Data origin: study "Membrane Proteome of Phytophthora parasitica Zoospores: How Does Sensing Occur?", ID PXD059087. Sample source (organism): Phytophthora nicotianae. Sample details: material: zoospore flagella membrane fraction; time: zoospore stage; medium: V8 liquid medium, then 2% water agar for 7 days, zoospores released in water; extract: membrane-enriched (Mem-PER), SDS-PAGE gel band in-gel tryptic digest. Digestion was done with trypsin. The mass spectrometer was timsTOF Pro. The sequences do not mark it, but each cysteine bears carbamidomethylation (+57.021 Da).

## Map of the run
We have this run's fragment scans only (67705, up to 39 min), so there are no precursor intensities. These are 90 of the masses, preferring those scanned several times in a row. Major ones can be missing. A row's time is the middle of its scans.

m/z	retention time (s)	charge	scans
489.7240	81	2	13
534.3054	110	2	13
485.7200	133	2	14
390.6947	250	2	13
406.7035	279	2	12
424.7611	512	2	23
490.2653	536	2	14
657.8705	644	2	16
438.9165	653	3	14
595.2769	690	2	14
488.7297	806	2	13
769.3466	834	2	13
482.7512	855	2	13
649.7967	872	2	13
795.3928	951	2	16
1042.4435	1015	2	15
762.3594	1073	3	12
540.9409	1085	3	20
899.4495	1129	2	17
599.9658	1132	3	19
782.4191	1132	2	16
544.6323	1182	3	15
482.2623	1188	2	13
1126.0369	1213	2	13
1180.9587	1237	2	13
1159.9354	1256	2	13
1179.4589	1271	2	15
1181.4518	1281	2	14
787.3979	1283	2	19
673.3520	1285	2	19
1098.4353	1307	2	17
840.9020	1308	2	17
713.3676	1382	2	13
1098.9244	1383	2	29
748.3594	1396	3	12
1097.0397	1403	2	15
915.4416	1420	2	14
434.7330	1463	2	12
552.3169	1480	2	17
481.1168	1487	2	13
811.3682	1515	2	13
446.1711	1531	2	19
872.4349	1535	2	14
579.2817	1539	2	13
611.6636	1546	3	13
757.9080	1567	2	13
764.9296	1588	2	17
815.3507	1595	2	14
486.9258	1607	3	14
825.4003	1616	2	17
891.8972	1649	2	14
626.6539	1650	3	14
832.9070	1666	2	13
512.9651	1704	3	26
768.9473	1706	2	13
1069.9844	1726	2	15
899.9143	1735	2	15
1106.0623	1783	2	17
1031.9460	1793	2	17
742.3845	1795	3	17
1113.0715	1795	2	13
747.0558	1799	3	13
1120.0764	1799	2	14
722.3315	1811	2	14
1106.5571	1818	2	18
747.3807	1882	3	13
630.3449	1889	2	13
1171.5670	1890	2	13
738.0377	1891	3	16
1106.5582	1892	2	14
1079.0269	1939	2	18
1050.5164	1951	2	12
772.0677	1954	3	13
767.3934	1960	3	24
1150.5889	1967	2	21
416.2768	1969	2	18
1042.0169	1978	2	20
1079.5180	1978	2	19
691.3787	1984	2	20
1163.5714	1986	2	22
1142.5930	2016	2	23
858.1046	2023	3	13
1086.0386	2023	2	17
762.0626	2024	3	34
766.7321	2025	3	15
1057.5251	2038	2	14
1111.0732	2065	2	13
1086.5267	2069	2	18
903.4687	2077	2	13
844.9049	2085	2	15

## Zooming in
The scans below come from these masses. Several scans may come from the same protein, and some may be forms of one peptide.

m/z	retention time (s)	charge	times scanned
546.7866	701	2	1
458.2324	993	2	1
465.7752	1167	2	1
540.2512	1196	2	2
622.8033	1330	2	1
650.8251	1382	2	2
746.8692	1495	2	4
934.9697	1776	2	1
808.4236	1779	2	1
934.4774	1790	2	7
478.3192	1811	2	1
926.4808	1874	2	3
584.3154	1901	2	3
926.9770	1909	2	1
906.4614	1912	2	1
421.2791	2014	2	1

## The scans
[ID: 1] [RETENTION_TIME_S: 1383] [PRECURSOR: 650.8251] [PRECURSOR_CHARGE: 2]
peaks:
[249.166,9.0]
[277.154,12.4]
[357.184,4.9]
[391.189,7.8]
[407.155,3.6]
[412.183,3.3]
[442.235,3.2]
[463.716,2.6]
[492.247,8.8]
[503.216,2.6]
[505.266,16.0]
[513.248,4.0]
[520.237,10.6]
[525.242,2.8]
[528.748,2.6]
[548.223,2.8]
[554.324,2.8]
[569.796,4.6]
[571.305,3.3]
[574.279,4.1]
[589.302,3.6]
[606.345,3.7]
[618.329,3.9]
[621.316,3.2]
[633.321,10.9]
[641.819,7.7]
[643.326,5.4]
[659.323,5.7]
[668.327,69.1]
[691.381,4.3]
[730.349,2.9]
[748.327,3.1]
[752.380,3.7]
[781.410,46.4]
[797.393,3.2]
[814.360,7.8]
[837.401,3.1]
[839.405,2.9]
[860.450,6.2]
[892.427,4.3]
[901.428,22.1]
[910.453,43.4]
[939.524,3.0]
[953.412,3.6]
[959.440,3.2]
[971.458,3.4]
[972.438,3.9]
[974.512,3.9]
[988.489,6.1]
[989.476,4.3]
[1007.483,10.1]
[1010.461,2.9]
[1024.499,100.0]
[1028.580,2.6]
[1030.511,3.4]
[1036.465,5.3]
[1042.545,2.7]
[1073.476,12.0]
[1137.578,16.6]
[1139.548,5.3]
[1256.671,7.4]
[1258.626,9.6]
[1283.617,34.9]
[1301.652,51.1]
Fragment matches: y5 at 505.266, y6 at 668.327, y7 at 781.410, y8 at 910.453, y9 at 1024.499, y10 at 1137.578, b2 at 277.154, b4 at 520.237, b5 at 633.321, y8-H2O at 892.427, y9-NH3 at 1007.483, b4-NH3 at 503.216, a4 at 492.247, prec-H2O++ at 641.819
Candidate: YLNELYGDSVK 99%
Source protein: Choline/carnitine acyltransferase domain-containing protein (L914_00597, W2P8Z5)

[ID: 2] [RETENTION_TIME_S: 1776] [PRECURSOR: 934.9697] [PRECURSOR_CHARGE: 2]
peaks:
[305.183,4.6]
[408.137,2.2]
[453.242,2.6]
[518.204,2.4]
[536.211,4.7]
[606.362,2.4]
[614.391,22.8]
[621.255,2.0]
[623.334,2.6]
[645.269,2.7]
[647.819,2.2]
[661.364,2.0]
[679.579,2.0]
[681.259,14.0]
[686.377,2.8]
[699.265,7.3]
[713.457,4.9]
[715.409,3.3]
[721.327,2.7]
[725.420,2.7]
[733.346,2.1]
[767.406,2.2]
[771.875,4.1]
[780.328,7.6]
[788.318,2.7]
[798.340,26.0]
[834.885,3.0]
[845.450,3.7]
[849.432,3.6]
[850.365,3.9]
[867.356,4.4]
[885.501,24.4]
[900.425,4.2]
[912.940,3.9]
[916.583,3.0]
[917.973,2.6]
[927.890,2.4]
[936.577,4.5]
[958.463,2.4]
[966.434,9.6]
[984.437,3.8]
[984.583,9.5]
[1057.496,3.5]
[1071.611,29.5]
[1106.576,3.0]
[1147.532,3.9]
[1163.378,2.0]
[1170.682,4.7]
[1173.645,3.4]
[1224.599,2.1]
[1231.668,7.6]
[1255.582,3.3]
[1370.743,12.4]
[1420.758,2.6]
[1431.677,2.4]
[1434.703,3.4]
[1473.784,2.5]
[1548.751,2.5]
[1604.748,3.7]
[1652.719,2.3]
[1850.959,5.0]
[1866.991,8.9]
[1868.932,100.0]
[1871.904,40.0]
Fragment matches: y3 at 305.183, y6 at 614.391, y7 at 713.457, y9 at 885.501, y10 at 984.583, y11 at 1071.611, y12 at 1170.682, y14 at 1420.758, b5 at 536.211, b6 at 699.265, b7 at 798.340, b9 at 984.437, b6-H2O at 681.259, b7-H2O at 780.328, b8-H2O at 867.356, b9-H2O at 966.434, prec at 1868.932
Candidate: TAM[Oxidation]ESYVSVN[Deamidated]GVPVIASK 95%
Source protein: beta-glucosidase (AM587_10009924, A0A0W8C8I6)

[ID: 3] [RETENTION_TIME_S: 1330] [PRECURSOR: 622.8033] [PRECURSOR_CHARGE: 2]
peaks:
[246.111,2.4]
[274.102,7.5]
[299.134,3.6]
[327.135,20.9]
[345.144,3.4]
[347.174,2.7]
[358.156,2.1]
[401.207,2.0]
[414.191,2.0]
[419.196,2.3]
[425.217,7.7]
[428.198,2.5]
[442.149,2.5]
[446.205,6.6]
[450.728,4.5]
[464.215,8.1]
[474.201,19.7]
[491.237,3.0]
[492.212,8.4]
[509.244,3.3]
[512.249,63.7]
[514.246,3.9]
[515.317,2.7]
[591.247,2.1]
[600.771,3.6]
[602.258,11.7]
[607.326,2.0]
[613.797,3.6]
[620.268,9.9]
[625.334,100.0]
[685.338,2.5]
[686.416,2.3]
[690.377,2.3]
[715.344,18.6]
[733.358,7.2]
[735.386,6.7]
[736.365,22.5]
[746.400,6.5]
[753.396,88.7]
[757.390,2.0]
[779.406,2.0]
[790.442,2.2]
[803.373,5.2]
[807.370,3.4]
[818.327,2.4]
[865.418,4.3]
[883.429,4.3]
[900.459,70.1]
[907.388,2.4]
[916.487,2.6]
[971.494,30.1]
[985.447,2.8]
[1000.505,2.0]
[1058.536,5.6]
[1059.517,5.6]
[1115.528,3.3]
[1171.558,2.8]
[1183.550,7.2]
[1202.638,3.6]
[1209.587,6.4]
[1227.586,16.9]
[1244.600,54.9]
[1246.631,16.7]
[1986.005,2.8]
Fragment matches: y3 at 425.217, y4 at 512.249, y5 at 625.334, y6 at 753.396, y7 at 900.459, y7++ at 450.728, y8 at 971.494, y9 at 1058.536, y10 at 1115.528, b3 at 274.102, b4 at 345.144, b5 at 492.212, b6 at 620.268, b7 at 733.358, y5-H2O at 607.326, y6-H2O at 735.386, y6-NH3 at 736.365, y7-NH3 at 883.429, b4-H2O at 327.135, b5-H2O at 474.201, b6-H2O at 602.258, b7-H2O at 715.344, b8-NH3 at 803.373, a3 at 246.111, a5 at 464.215, prec-H2O++ at 613.797, prec at 1244.600, AFQ internal at 347.174
Candidate: EGSAFQLSSYR 99%
Source protein: Choline/carnitine acyltransferase domain-containing protein (L914_00597, W2P8Z5)

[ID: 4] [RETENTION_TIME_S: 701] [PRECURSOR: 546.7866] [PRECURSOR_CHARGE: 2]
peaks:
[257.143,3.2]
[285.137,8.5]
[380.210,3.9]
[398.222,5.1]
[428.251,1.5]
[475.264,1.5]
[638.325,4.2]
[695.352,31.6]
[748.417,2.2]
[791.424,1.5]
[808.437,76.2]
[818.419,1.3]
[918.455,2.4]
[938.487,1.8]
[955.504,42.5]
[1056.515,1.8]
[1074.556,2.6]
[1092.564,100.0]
Fragment matches: y4 at 475.264, y5 at 638.325, y6 at 695.352, y7 at 808.437, y8 at 955.504, b2 at 285.137, b3 at 398.222, b8 at 918.455, y8-NH3 at 938.487, b3-H2O at 380.210, a2 at 257.143, prec at 1092.564
Candidate: HFIGYSNVR 99%
Source protein: beta-glucosidase (AM587_10009924, A0A0W8C8I6)

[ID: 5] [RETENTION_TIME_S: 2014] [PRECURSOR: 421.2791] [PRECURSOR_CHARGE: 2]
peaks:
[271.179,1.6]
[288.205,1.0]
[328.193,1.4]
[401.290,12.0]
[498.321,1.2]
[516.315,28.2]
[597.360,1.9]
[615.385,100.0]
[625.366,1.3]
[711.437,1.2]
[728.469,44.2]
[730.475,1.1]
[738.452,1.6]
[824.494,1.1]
Fragment matches: y2 at 288.205, y3 at 401.290, y4 at 516.315, y5 at 615.385, y6 at 728.469, y2-NH3 at 271.179, y6-NH3 at 711.437
Candidate: LLVDLLR 99%
Source protein: beta-glucosidase (AM587_10009924, A0A0W8C8I6)

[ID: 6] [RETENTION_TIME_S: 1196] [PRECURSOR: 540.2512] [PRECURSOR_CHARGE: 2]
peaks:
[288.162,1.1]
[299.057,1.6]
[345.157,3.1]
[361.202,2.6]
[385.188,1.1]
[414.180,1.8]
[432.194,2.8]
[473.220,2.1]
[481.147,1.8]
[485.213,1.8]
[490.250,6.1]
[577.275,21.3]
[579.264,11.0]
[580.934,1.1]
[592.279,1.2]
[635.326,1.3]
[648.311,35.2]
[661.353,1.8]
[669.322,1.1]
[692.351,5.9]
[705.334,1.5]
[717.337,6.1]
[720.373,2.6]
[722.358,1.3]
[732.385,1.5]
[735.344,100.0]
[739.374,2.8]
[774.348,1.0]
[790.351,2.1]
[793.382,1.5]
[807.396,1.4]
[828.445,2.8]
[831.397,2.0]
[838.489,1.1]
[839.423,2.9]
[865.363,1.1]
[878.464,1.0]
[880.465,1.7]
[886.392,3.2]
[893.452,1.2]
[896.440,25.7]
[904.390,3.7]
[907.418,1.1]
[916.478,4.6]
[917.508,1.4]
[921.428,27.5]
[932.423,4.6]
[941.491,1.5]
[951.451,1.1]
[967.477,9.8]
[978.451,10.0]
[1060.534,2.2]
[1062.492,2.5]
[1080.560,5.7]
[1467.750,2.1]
Fragment matches: y2 at 361.202, y3 at 490.250, y4 at 577.275, y5 at 648.311, y6 at 735.344, y7 at 921.428, y8 at 978.451, b3 at 345.157, b4 at 432.194, y3-NH3 at 473.220, y6-H2O at 717.337, y7-NH3 at 904.390, b4-H2O at 414.180, b5-H2O at 485.213
Candidate: TGWSASEWR 99%
Source protein: beta-glucosidase (AM587_10009924, A0A0W8C8I6)
Probable co-eluting peptide: LAGFITSDEK, charge 2, m/z 540.79; its peaks: y5 at 579.264, y6 at 692.351, y7 at 839.423, y8 at 896.440, y9 at 967.477

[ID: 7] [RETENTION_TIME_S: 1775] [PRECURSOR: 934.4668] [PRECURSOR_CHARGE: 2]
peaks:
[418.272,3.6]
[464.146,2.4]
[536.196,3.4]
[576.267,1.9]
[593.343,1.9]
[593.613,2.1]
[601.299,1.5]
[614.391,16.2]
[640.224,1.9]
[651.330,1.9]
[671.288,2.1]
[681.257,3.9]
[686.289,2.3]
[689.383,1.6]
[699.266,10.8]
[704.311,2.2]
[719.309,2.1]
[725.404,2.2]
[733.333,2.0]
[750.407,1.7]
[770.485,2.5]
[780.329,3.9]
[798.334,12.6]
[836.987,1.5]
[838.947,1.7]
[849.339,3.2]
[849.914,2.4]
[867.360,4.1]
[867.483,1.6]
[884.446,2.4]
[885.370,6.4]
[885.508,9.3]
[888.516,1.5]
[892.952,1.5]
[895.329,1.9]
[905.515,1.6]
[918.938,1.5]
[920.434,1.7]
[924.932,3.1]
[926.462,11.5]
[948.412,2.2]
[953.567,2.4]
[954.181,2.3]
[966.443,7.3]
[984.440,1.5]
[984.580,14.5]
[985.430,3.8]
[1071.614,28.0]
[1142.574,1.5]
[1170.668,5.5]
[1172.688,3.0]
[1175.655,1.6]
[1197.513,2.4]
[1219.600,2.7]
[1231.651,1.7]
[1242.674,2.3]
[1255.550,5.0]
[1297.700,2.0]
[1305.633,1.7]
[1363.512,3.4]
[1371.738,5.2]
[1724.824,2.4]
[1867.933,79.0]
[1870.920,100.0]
Relative to scan 2, the neutral mass is about 1.01 Da lighter. The peaks in common include that scan's b6, b7, b9 and y6.
Fragment matches: y4 at 418.272, y6 at 614.391, y8 at 770.485, b5 at 536.196, b6 at 699.266, b7 at 798.334, b8 at 885.370, b9 at 984.440, y9-NH3 at 867.483, b6-H2O at 681.257, b7-H2O at 780.329, b8-H2O at 867.360, b9-H2O at 966.443
Candidate: TAM[Oxidation]ESYVSVNGVPVIASK 90%
Source protein: beta-glucosidase (AM587_10009924, A0A0W8C8I6)

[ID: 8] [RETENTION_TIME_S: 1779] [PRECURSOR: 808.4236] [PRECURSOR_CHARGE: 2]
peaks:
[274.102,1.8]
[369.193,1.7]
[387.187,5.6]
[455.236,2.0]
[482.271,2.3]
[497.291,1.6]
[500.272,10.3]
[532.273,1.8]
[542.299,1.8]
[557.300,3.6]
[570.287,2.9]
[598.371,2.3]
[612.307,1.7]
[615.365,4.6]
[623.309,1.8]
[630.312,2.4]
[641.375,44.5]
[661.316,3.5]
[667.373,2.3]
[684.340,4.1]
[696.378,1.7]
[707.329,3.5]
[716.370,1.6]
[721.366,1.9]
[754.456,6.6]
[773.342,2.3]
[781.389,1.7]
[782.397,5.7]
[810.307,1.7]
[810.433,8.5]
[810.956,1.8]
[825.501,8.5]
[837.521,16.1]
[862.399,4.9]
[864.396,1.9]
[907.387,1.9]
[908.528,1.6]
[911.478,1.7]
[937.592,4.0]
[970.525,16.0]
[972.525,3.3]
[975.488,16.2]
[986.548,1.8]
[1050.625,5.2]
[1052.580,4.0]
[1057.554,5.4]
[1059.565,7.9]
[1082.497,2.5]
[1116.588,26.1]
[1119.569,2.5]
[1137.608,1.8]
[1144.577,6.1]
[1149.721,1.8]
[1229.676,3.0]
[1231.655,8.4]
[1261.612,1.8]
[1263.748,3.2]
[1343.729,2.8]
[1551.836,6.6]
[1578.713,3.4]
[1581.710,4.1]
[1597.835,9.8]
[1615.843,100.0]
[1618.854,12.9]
Fragment matches: y6 at 641.375, y7 at 754.456, y8 at 825.501, y9 at 972.525, y10 at 1059.565, y11 at 1116.588, y12 at 1229.676, b3 at 274.102, b4 at 387.187, b5 at 500.272, b6 at 557.300, b9 at 862.399, b10 at 975.488, y9-CH4SO at 908.528, b8-H2O at 773.342, prec at 1615.843
Candidate: TGDLLGSM[Oxidation]ALPAGQLR 90%
Source protein: beta-glucosidase (AM587_10009924, A0A0W8C8I6)

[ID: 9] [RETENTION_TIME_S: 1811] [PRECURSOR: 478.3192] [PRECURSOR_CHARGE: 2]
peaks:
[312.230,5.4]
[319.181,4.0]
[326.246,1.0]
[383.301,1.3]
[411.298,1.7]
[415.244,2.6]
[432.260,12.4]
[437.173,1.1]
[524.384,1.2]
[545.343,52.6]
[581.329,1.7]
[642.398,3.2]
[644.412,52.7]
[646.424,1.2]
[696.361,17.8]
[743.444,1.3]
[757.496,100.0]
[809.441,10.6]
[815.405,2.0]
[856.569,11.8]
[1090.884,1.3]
Fragment matches: y4 at 432.260, y5 at 545.343, y6 at 644.412, y7 at 757.496, y8 at 856.569, b3 at 312.230, b4 at 411.298, b5 at 524.384, a4 at 383.301, LVL internal at 326.246
Candidate: VVLVLISGR 99%
Source protein: beta-glucosidase (AM587_10009924, A0A0W8C8I6)

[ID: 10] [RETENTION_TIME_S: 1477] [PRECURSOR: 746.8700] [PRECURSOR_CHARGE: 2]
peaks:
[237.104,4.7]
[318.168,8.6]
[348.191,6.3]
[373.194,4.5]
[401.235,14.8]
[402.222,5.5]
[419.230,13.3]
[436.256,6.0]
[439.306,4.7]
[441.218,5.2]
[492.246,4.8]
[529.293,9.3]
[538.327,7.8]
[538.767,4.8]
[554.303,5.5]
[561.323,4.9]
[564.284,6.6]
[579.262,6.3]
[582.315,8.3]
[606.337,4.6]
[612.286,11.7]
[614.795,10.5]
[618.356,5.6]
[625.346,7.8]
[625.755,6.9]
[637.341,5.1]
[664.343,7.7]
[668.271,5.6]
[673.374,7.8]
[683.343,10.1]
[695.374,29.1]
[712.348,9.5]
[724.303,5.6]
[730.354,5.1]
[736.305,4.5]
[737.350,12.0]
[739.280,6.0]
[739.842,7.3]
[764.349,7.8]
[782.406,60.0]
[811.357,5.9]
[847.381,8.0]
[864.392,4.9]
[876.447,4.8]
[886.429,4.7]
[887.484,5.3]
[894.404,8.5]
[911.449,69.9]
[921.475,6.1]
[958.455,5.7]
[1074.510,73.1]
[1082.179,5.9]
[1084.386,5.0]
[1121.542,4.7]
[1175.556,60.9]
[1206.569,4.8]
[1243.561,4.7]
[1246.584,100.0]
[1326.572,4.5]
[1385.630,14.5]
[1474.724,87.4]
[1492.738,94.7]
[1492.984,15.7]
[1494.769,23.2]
Fragment matches: y4 at 436.256, y7 at 695.374, y7++ at 348.191, y8 at 782.406, y9 at 911.449, y10 at 1074.510, y11 at 1175.556, b4 at 419.230, y12-H2O++ at 614.795, b5-H2O at 564.284, prec at 1492.738
Candidate: FVATYESASTAAFK 99%
Source protein: Choline/carnitine acyltransferase domain-containing protein (L914_00597, W2P8Z5)

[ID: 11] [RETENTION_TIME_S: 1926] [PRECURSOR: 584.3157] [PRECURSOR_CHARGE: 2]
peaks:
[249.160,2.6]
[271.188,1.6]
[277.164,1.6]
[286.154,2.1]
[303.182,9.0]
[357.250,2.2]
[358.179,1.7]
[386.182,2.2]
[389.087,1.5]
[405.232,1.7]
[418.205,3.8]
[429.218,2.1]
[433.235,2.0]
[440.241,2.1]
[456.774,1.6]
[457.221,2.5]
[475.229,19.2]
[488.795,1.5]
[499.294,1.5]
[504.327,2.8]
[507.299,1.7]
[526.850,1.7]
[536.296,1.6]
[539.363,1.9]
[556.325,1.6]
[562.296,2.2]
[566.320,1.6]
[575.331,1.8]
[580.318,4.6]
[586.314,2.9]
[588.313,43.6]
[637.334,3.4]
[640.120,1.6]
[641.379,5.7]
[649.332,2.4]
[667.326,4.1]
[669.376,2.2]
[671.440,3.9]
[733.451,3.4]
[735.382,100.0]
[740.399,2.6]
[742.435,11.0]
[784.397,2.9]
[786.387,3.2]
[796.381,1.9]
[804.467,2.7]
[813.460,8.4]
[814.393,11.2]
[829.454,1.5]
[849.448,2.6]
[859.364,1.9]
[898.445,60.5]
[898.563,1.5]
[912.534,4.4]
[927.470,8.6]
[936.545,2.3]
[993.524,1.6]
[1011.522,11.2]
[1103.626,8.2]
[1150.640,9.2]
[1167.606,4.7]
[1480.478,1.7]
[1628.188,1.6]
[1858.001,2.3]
Fragment matches: y2 at 303.182, y3 at 418.205, y4 at 475.229, y5 at 588.313, y6 at 735.382, y7 at 898.445, y8 at 1011.522, b5 at 580.318, y2-NH3 at 286.154, y4-H2O at 457.221, y8-H2O at 993.524, b5-H2O at 562.296
Candidate: GVLYFLGDQR 99%
Source protein: Uncharacterized protein (AM587_10013494, W2GVF3)

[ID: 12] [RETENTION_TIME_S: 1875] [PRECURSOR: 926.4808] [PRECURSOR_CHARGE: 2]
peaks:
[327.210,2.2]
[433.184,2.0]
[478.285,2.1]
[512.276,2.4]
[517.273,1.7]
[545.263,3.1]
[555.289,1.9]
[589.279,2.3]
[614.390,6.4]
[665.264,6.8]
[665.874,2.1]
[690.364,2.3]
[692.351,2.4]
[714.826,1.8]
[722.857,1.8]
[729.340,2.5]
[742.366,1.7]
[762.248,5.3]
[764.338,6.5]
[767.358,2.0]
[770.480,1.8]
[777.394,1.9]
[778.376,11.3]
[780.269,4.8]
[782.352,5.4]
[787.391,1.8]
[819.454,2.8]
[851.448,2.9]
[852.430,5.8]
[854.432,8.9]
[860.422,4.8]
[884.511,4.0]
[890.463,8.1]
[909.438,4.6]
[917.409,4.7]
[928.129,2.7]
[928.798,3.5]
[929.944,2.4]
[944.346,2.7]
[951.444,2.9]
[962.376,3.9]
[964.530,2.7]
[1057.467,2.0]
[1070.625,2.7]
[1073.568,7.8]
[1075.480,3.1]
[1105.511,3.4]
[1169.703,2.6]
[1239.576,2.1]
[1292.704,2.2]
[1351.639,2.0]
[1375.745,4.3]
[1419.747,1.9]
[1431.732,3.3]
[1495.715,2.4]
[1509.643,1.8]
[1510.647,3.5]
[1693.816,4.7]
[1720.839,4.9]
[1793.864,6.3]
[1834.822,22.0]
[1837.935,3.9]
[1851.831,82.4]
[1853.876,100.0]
Compared with scan 7, this peptide measures about 15.97 Da lighter. Shared peaks include scan 7's y6 and y8. Shifted by that mass: scan 7's b7 to 782.352.
Fragment matches: y6 at 614.390, y8 at 770.480, y9 at 884.511, y11 at 1070.625, y12 at 1169.703, b7 at 782.352, b6-H2O at 665.264, b7-H2O at 764.338
Candidate: TAMESYVSVNGVPVIASK 90%
Source protein: beta-glucosidase (AM587_10009924, A0A0W8C8I6)

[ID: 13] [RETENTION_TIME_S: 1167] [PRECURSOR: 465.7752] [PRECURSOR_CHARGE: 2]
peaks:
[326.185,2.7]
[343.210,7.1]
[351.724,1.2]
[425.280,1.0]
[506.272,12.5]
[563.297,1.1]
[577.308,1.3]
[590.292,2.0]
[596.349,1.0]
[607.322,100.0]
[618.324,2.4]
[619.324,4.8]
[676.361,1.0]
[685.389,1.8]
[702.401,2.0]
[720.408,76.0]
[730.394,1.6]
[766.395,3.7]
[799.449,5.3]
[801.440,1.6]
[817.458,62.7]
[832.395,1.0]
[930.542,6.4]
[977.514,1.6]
Fragment matches: y3 at 343.210, y4 at 506.272, y5 at 607.322, y6 at 720.408, y7 at 817.458, b4 at 425.280, b6 at 685.389, y3-NH3 at 326.185, y5-NH3 at 590.292, y6-H2O at 702.401, y7-H2O at 799.449, prec at 930.542
Candidate: LPITYPAR 99%
Source protein: beta-glucosidase (AM587_10009924, A0A0W8C8I6)

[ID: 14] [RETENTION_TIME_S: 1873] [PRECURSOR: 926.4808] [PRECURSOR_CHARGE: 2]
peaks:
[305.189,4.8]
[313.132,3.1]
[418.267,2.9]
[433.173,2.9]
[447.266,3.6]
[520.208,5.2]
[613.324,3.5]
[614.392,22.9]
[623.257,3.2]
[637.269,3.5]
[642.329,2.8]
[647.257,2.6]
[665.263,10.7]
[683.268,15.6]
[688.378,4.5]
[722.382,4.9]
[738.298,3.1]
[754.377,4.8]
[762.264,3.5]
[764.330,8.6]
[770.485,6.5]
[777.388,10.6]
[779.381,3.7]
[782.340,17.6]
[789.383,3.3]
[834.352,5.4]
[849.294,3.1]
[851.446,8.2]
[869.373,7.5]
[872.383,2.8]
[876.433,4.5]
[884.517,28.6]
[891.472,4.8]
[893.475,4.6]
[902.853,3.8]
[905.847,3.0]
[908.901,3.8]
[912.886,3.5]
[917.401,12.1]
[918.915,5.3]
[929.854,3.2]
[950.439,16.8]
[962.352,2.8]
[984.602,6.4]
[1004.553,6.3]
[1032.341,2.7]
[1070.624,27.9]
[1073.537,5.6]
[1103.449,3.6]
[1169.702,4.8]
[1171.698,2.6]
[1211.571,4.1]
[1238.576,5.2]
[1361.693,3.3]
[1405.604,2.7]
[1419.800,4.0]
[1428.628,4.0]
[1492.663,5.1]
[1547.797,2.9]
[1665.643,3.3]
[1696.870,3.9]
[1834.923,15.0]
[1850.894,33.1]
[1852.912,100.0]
The same precursor as scan 12 and at about the same time. Shared peaks include that scan's b7, y6, y8, y9, y11 and y12.
Fragment matches: y4 at 418.267, y6 at 614.392, y8 at 770.485, y9 at 884.517, y11 at 1070.624, y12 at 1169.702, y14 at 1419.800, b4 at 433.173, b5 at 520.208, b6 at 683.268, b7 at 782.340, b8 at 869.373, b12 at 1238.576, b15 at 1547.797, b6-H2O at 665.263, b7-H2O at 764.330, b9-H2O at 950.439
Candidate: TAMESYVSVNGVPVIASK 99%
Source protein: beta-glucosidase (AM587_10009924, A0A0W8C8I6)

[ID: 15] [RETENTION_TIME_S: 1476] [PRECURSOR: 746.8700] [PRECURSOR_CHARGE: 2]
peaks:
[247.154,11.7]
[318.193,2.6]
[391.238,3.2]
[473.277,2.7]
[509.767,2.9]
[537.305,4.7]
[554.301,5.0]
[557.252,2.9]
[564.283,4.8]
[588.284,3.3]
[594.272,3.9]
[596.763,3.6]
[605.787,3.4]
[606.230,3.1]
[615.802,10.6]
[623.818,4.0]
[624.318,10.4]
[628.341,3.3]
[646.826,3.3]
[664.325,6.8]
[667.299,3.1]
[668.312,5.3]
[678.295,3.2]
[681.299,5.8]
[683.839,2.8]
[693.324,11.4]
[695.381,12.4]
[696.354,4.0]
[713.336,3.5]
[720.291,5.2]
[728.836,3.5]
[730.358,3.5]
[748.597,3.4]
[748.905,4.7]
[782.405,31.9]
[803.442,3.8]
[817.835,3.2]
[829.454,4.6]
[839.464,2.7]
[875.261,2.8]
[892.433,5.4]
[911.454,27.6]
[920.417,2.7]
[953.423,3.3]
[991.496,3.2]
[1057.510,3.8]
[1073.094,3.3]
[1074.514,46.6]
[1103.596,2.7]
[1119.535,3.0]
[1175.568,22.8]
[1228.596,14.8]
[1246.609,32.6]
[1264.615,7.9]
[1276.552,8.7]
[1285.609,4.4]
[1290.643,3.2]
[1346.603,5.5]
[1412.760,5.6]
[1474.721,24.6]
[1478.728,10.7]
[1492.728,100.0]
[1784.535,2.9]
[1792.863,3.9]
The same precursor as scan 10 and at about the same time. Shared peaks include that scan's y7, y8, y9, y10 and y11.
Fragment matches: y5 at 537.305, y7 at 695.381, y8 at 782.405, y9 at 911.454, y10 at 1074.514, y11 at 1175.568, y11++ at 588.284, y12 at 1246.609, b13 at 1346.603, y12-H2O at 1228.596, y13-H2O++ at 664.325, b5-H2O at 564.283, b6-H2O at 693.324, prec at 1492.728
Candidate: FVATYESASTAAFK 99%
Source protein: Choline/carnitine acyltransferase domain-containing protein (L914_00597, W2P8Z5)

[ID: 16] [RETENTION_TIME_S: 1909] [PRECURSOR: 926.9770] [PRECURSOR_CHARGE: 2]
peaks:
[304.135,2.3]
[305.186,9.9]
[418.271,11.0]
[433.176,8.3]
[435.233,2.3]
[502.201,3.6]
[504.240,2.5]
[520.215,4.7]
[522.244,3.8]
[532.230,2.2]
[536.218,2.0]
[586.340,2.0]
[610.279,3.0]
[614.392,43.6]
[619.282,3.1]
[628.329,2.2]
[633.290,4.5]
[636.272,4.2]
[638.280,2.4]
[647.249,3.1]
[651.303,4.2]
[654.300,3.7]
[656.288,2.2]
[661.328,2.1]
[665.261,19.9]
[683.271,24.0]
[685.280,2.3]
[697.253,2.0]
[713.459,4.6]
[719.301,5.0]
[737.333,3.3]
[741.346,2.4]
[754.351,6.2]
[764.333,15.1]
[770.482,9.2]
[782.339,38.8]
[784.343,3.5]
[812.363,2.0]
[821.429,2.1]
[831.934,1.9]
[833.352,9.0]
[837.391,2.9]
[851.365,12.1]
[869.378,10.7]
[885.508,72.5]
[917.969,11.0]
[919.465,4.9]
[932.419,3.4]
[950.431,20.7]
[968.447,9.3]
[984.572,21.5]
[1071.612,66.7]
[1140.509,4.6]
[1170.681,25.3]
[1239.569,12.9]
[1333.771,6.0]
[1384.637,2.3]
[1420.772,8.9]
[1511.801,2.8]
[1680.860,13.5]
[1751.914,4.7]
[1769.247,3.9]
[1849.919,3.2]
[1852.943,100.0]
Relative to scan 12, the neutral mass is about 0.99 Da heavier. Recurring here: that scan's b7, y6 and y8. Shifted by that mass: scan 12's y9 to 885.508, y11 to 1071.612, y12 to 1170.681.
Fragment matches: y3 at 305.186, y4 at 418.271, y6 at 614.392, y7 at 713.459, y8 at 770.482, y9 at 885.508, y10 at 984.572, y11 at 1071.612, y12 at 1170.681, y13 at 1333.771, y14 at 1420.772, y16 at 1680.860, y17 at 1751.914, b3 at 304.135, b4 at 433.176, b5 at 520.215, b6 at 683.271, b7 at 782.339, b8 at 869.378, b9 at 968.447, b11 at 1140.509, b12 at 1239.569, y16-H2O++ at 831.934, b5-H2O at 502.201, b6-H2O at 665.261, b7-H2O at 764.333, b8-H2O at 851.365, b9-H2O at 950.431, a7 at 754.351, prec-H2O++ at 917.969, prec at 1852.943
Candidate: TAMESYVSVN[Deamidated]GVPVIASK 99%
Source protein: beta-glucosidase (AM587_10009924, A0A0W8C8I6)

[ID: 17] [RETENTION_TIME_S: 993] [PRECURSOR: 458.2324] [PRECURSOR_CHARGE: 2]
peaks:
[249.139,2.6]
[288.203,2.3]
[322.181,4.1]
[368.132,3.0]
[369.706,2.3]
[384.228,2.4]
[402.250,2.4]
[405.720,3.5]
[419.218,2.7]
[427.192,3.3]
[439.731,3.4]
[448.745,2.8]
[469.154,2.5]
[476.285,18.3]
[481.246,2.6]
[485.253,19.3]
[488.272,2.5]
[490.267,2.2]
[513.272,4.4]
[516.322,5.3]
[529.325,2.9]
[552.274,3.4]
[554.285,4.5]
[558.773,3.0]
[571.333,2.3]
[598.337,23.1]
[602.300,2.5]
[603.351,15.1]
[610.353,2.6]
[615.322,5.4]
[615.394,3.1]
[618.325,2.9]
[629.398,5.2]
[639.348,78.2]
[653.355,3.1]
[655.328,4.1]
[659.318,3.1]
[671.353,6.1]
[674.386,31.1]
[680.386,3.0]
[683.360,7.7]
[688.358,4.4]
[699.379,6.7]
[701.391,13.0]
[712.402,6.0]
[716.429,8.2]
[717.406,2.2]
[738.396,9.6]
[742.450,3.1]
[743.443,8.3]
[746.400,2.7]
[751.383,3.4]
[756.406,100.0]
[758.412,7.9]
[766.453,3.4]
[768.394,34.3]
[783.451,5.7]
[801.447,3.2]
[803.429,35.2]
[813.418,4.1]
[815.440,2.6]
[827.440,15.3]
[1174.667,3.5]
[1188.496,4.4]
Fragment matches: y2 at 288.203, y4 at 476.285, y5 at 639.348, y6 at 768.394
Candidate: FEYSTLR 65%; alternatively anything else 35%
Source protein: beta-glucosidase (AM587_10009924, A0A0W8C8I6), if the peptide is right

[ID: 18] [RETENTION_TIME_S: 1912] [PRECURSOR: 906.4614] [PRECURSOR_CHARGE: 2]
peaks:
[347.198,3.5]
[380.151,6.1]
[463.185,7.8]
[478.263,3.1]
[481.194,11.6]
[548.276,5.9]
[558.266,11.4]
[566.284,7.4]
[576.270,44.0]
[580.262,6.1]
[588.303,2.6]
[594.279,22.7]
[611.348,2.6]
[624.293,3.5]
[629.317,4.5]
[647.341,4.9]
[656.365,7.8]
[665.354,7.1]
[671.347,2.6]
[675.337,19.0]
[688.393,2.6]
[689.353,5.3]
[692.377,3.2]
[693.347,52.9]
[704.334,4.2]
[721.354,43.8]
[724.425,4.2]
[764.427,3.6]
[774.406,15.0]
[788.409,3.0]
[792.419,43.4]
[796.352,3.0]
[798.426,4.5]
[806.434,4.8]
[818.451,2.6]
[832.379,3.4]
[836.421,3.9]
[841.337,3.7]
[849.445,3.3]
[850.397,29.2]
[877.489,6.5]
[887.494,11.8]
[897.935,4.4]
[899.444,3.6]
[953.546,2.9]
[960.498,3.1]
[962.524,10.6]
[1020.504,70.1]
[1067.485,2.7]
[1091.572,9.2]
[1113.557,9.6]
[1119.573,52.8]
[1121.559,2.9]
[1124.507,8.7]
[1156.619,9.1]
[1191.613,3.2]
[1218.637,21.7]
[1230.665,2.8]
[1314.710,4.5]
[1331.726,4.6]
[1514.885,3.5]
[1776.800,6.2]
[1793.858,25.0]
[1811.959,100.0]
Fragment matches: y3 at 347.198, y5 at 624.293, y6 at 721.354, y7 at 850.397, y9 at 1020.504, y10 at 1119.573, y11 at 1218.637, y12 at 1331.726, y14++ at 798.426, b3 at 380.151, b4 at 481.194, b5 at 594.279, b6 at 693.347, b7 at 792.419, b9 at 962.524, b10 at 1091.572, y6-NH3 at 704.334, y7-H2O at 832.379, y12-NH3 at 1314.710, b4-H2O at 463.185, b5-H2O at 576.270, b6-H2O at 675.337, b7-H2O at 774.406, b8-H2O at 887.494, a5 at 566.284, a6 at 665.354, a7 at 764.427
Candidate: SEYTLVVLGEPNYAEK 99%
Source protein: beta-glucosidase (AM587_10009924, A0A0W8C8I6)

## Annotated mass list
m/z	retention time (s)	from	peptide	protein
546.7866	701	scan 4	HFIGYSNVR	beta-glucosidase (A0A0W8C8I6)
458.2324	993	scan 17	FEYSTLR (uncertain)	beta-glucosidase (A0A0W8C8I6), if the peptide is right
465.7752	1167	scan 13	LPITYPAR	beta-glucosidase (A0A0W8C8I6)
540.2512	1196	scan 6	TGWSASEWR	beta-glucosidase (A0A0W8C8I6)
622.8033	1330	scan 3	EGSAFQLSSYR	Choline/carnitine acyltransferase domain-containing protein (W2P8Z5)
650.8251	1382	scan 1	YLNELYGDSVK	Choline/carnitine acyltransferase domain-containing protein (W2P8Z5)
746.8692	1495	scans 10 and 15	FVATYESASTAAFK	Choline/carnitine acyltransferase domain-containing protein (W2P8Z5)
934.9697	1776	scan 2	TAM[Oxidation]ESYVSVN[Deamidated]GVPVIASK	beta-glucosidase (A0A0W8C8I6)
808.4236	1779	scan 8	TGDLLGSM[Oxidation]ALPAGQLR	beta-glucosidase (A0A0W8C8I6)
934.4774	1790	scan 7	TAM[Oxidation]ESYVSVNGVPVIASK	beta-glucosidase (A0A0W8C8I6)
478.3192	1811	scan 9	VVLVLISGR	beta-glucosidase (A0A0W8C8I6)
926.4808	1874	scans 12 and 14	TAMESYVSVNGVPVIASK	beta-glucosidase (A0A0W8C8I6)
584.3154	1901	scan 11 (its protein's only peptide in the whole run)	GVLYFLGDQR	Uncharacterized protein (W2GVF3) (rests on one peptide)
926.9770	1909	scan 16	TAMESYVSVN[Deamidated]GVPVIASK	beta-glucosidase (A0A0W8C8I6)
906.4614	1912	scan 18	SEYTLVVLGEPNYAEK	beta-glucosidase (A0A0W8C8I6)
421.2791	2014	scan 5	LLVDLLR	beta-glucosidase (A0A0W8C8I6)

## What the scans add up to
- Scans 1, 3, 10 and 15: 3 peptides of Choline/carnitine acyltransferase domain-containing protein (L914_00597, W2P8Z5). These scans cover residues 376-386, 467-480 and 602-612 of its 640 residues.
- Scans 2, 4, 5, 6, 7, 8, 9, 12, 13, 14, 16 and 18: 8 peptides of beta-glucosidase (AM587_10009924, A0A0W8C8I6). These scans cover residues 126-134, 256-264, 297-314, 316-322, 546-577, 590-598 and 640-647 of its 851 residues. Scan 17 may belong here too.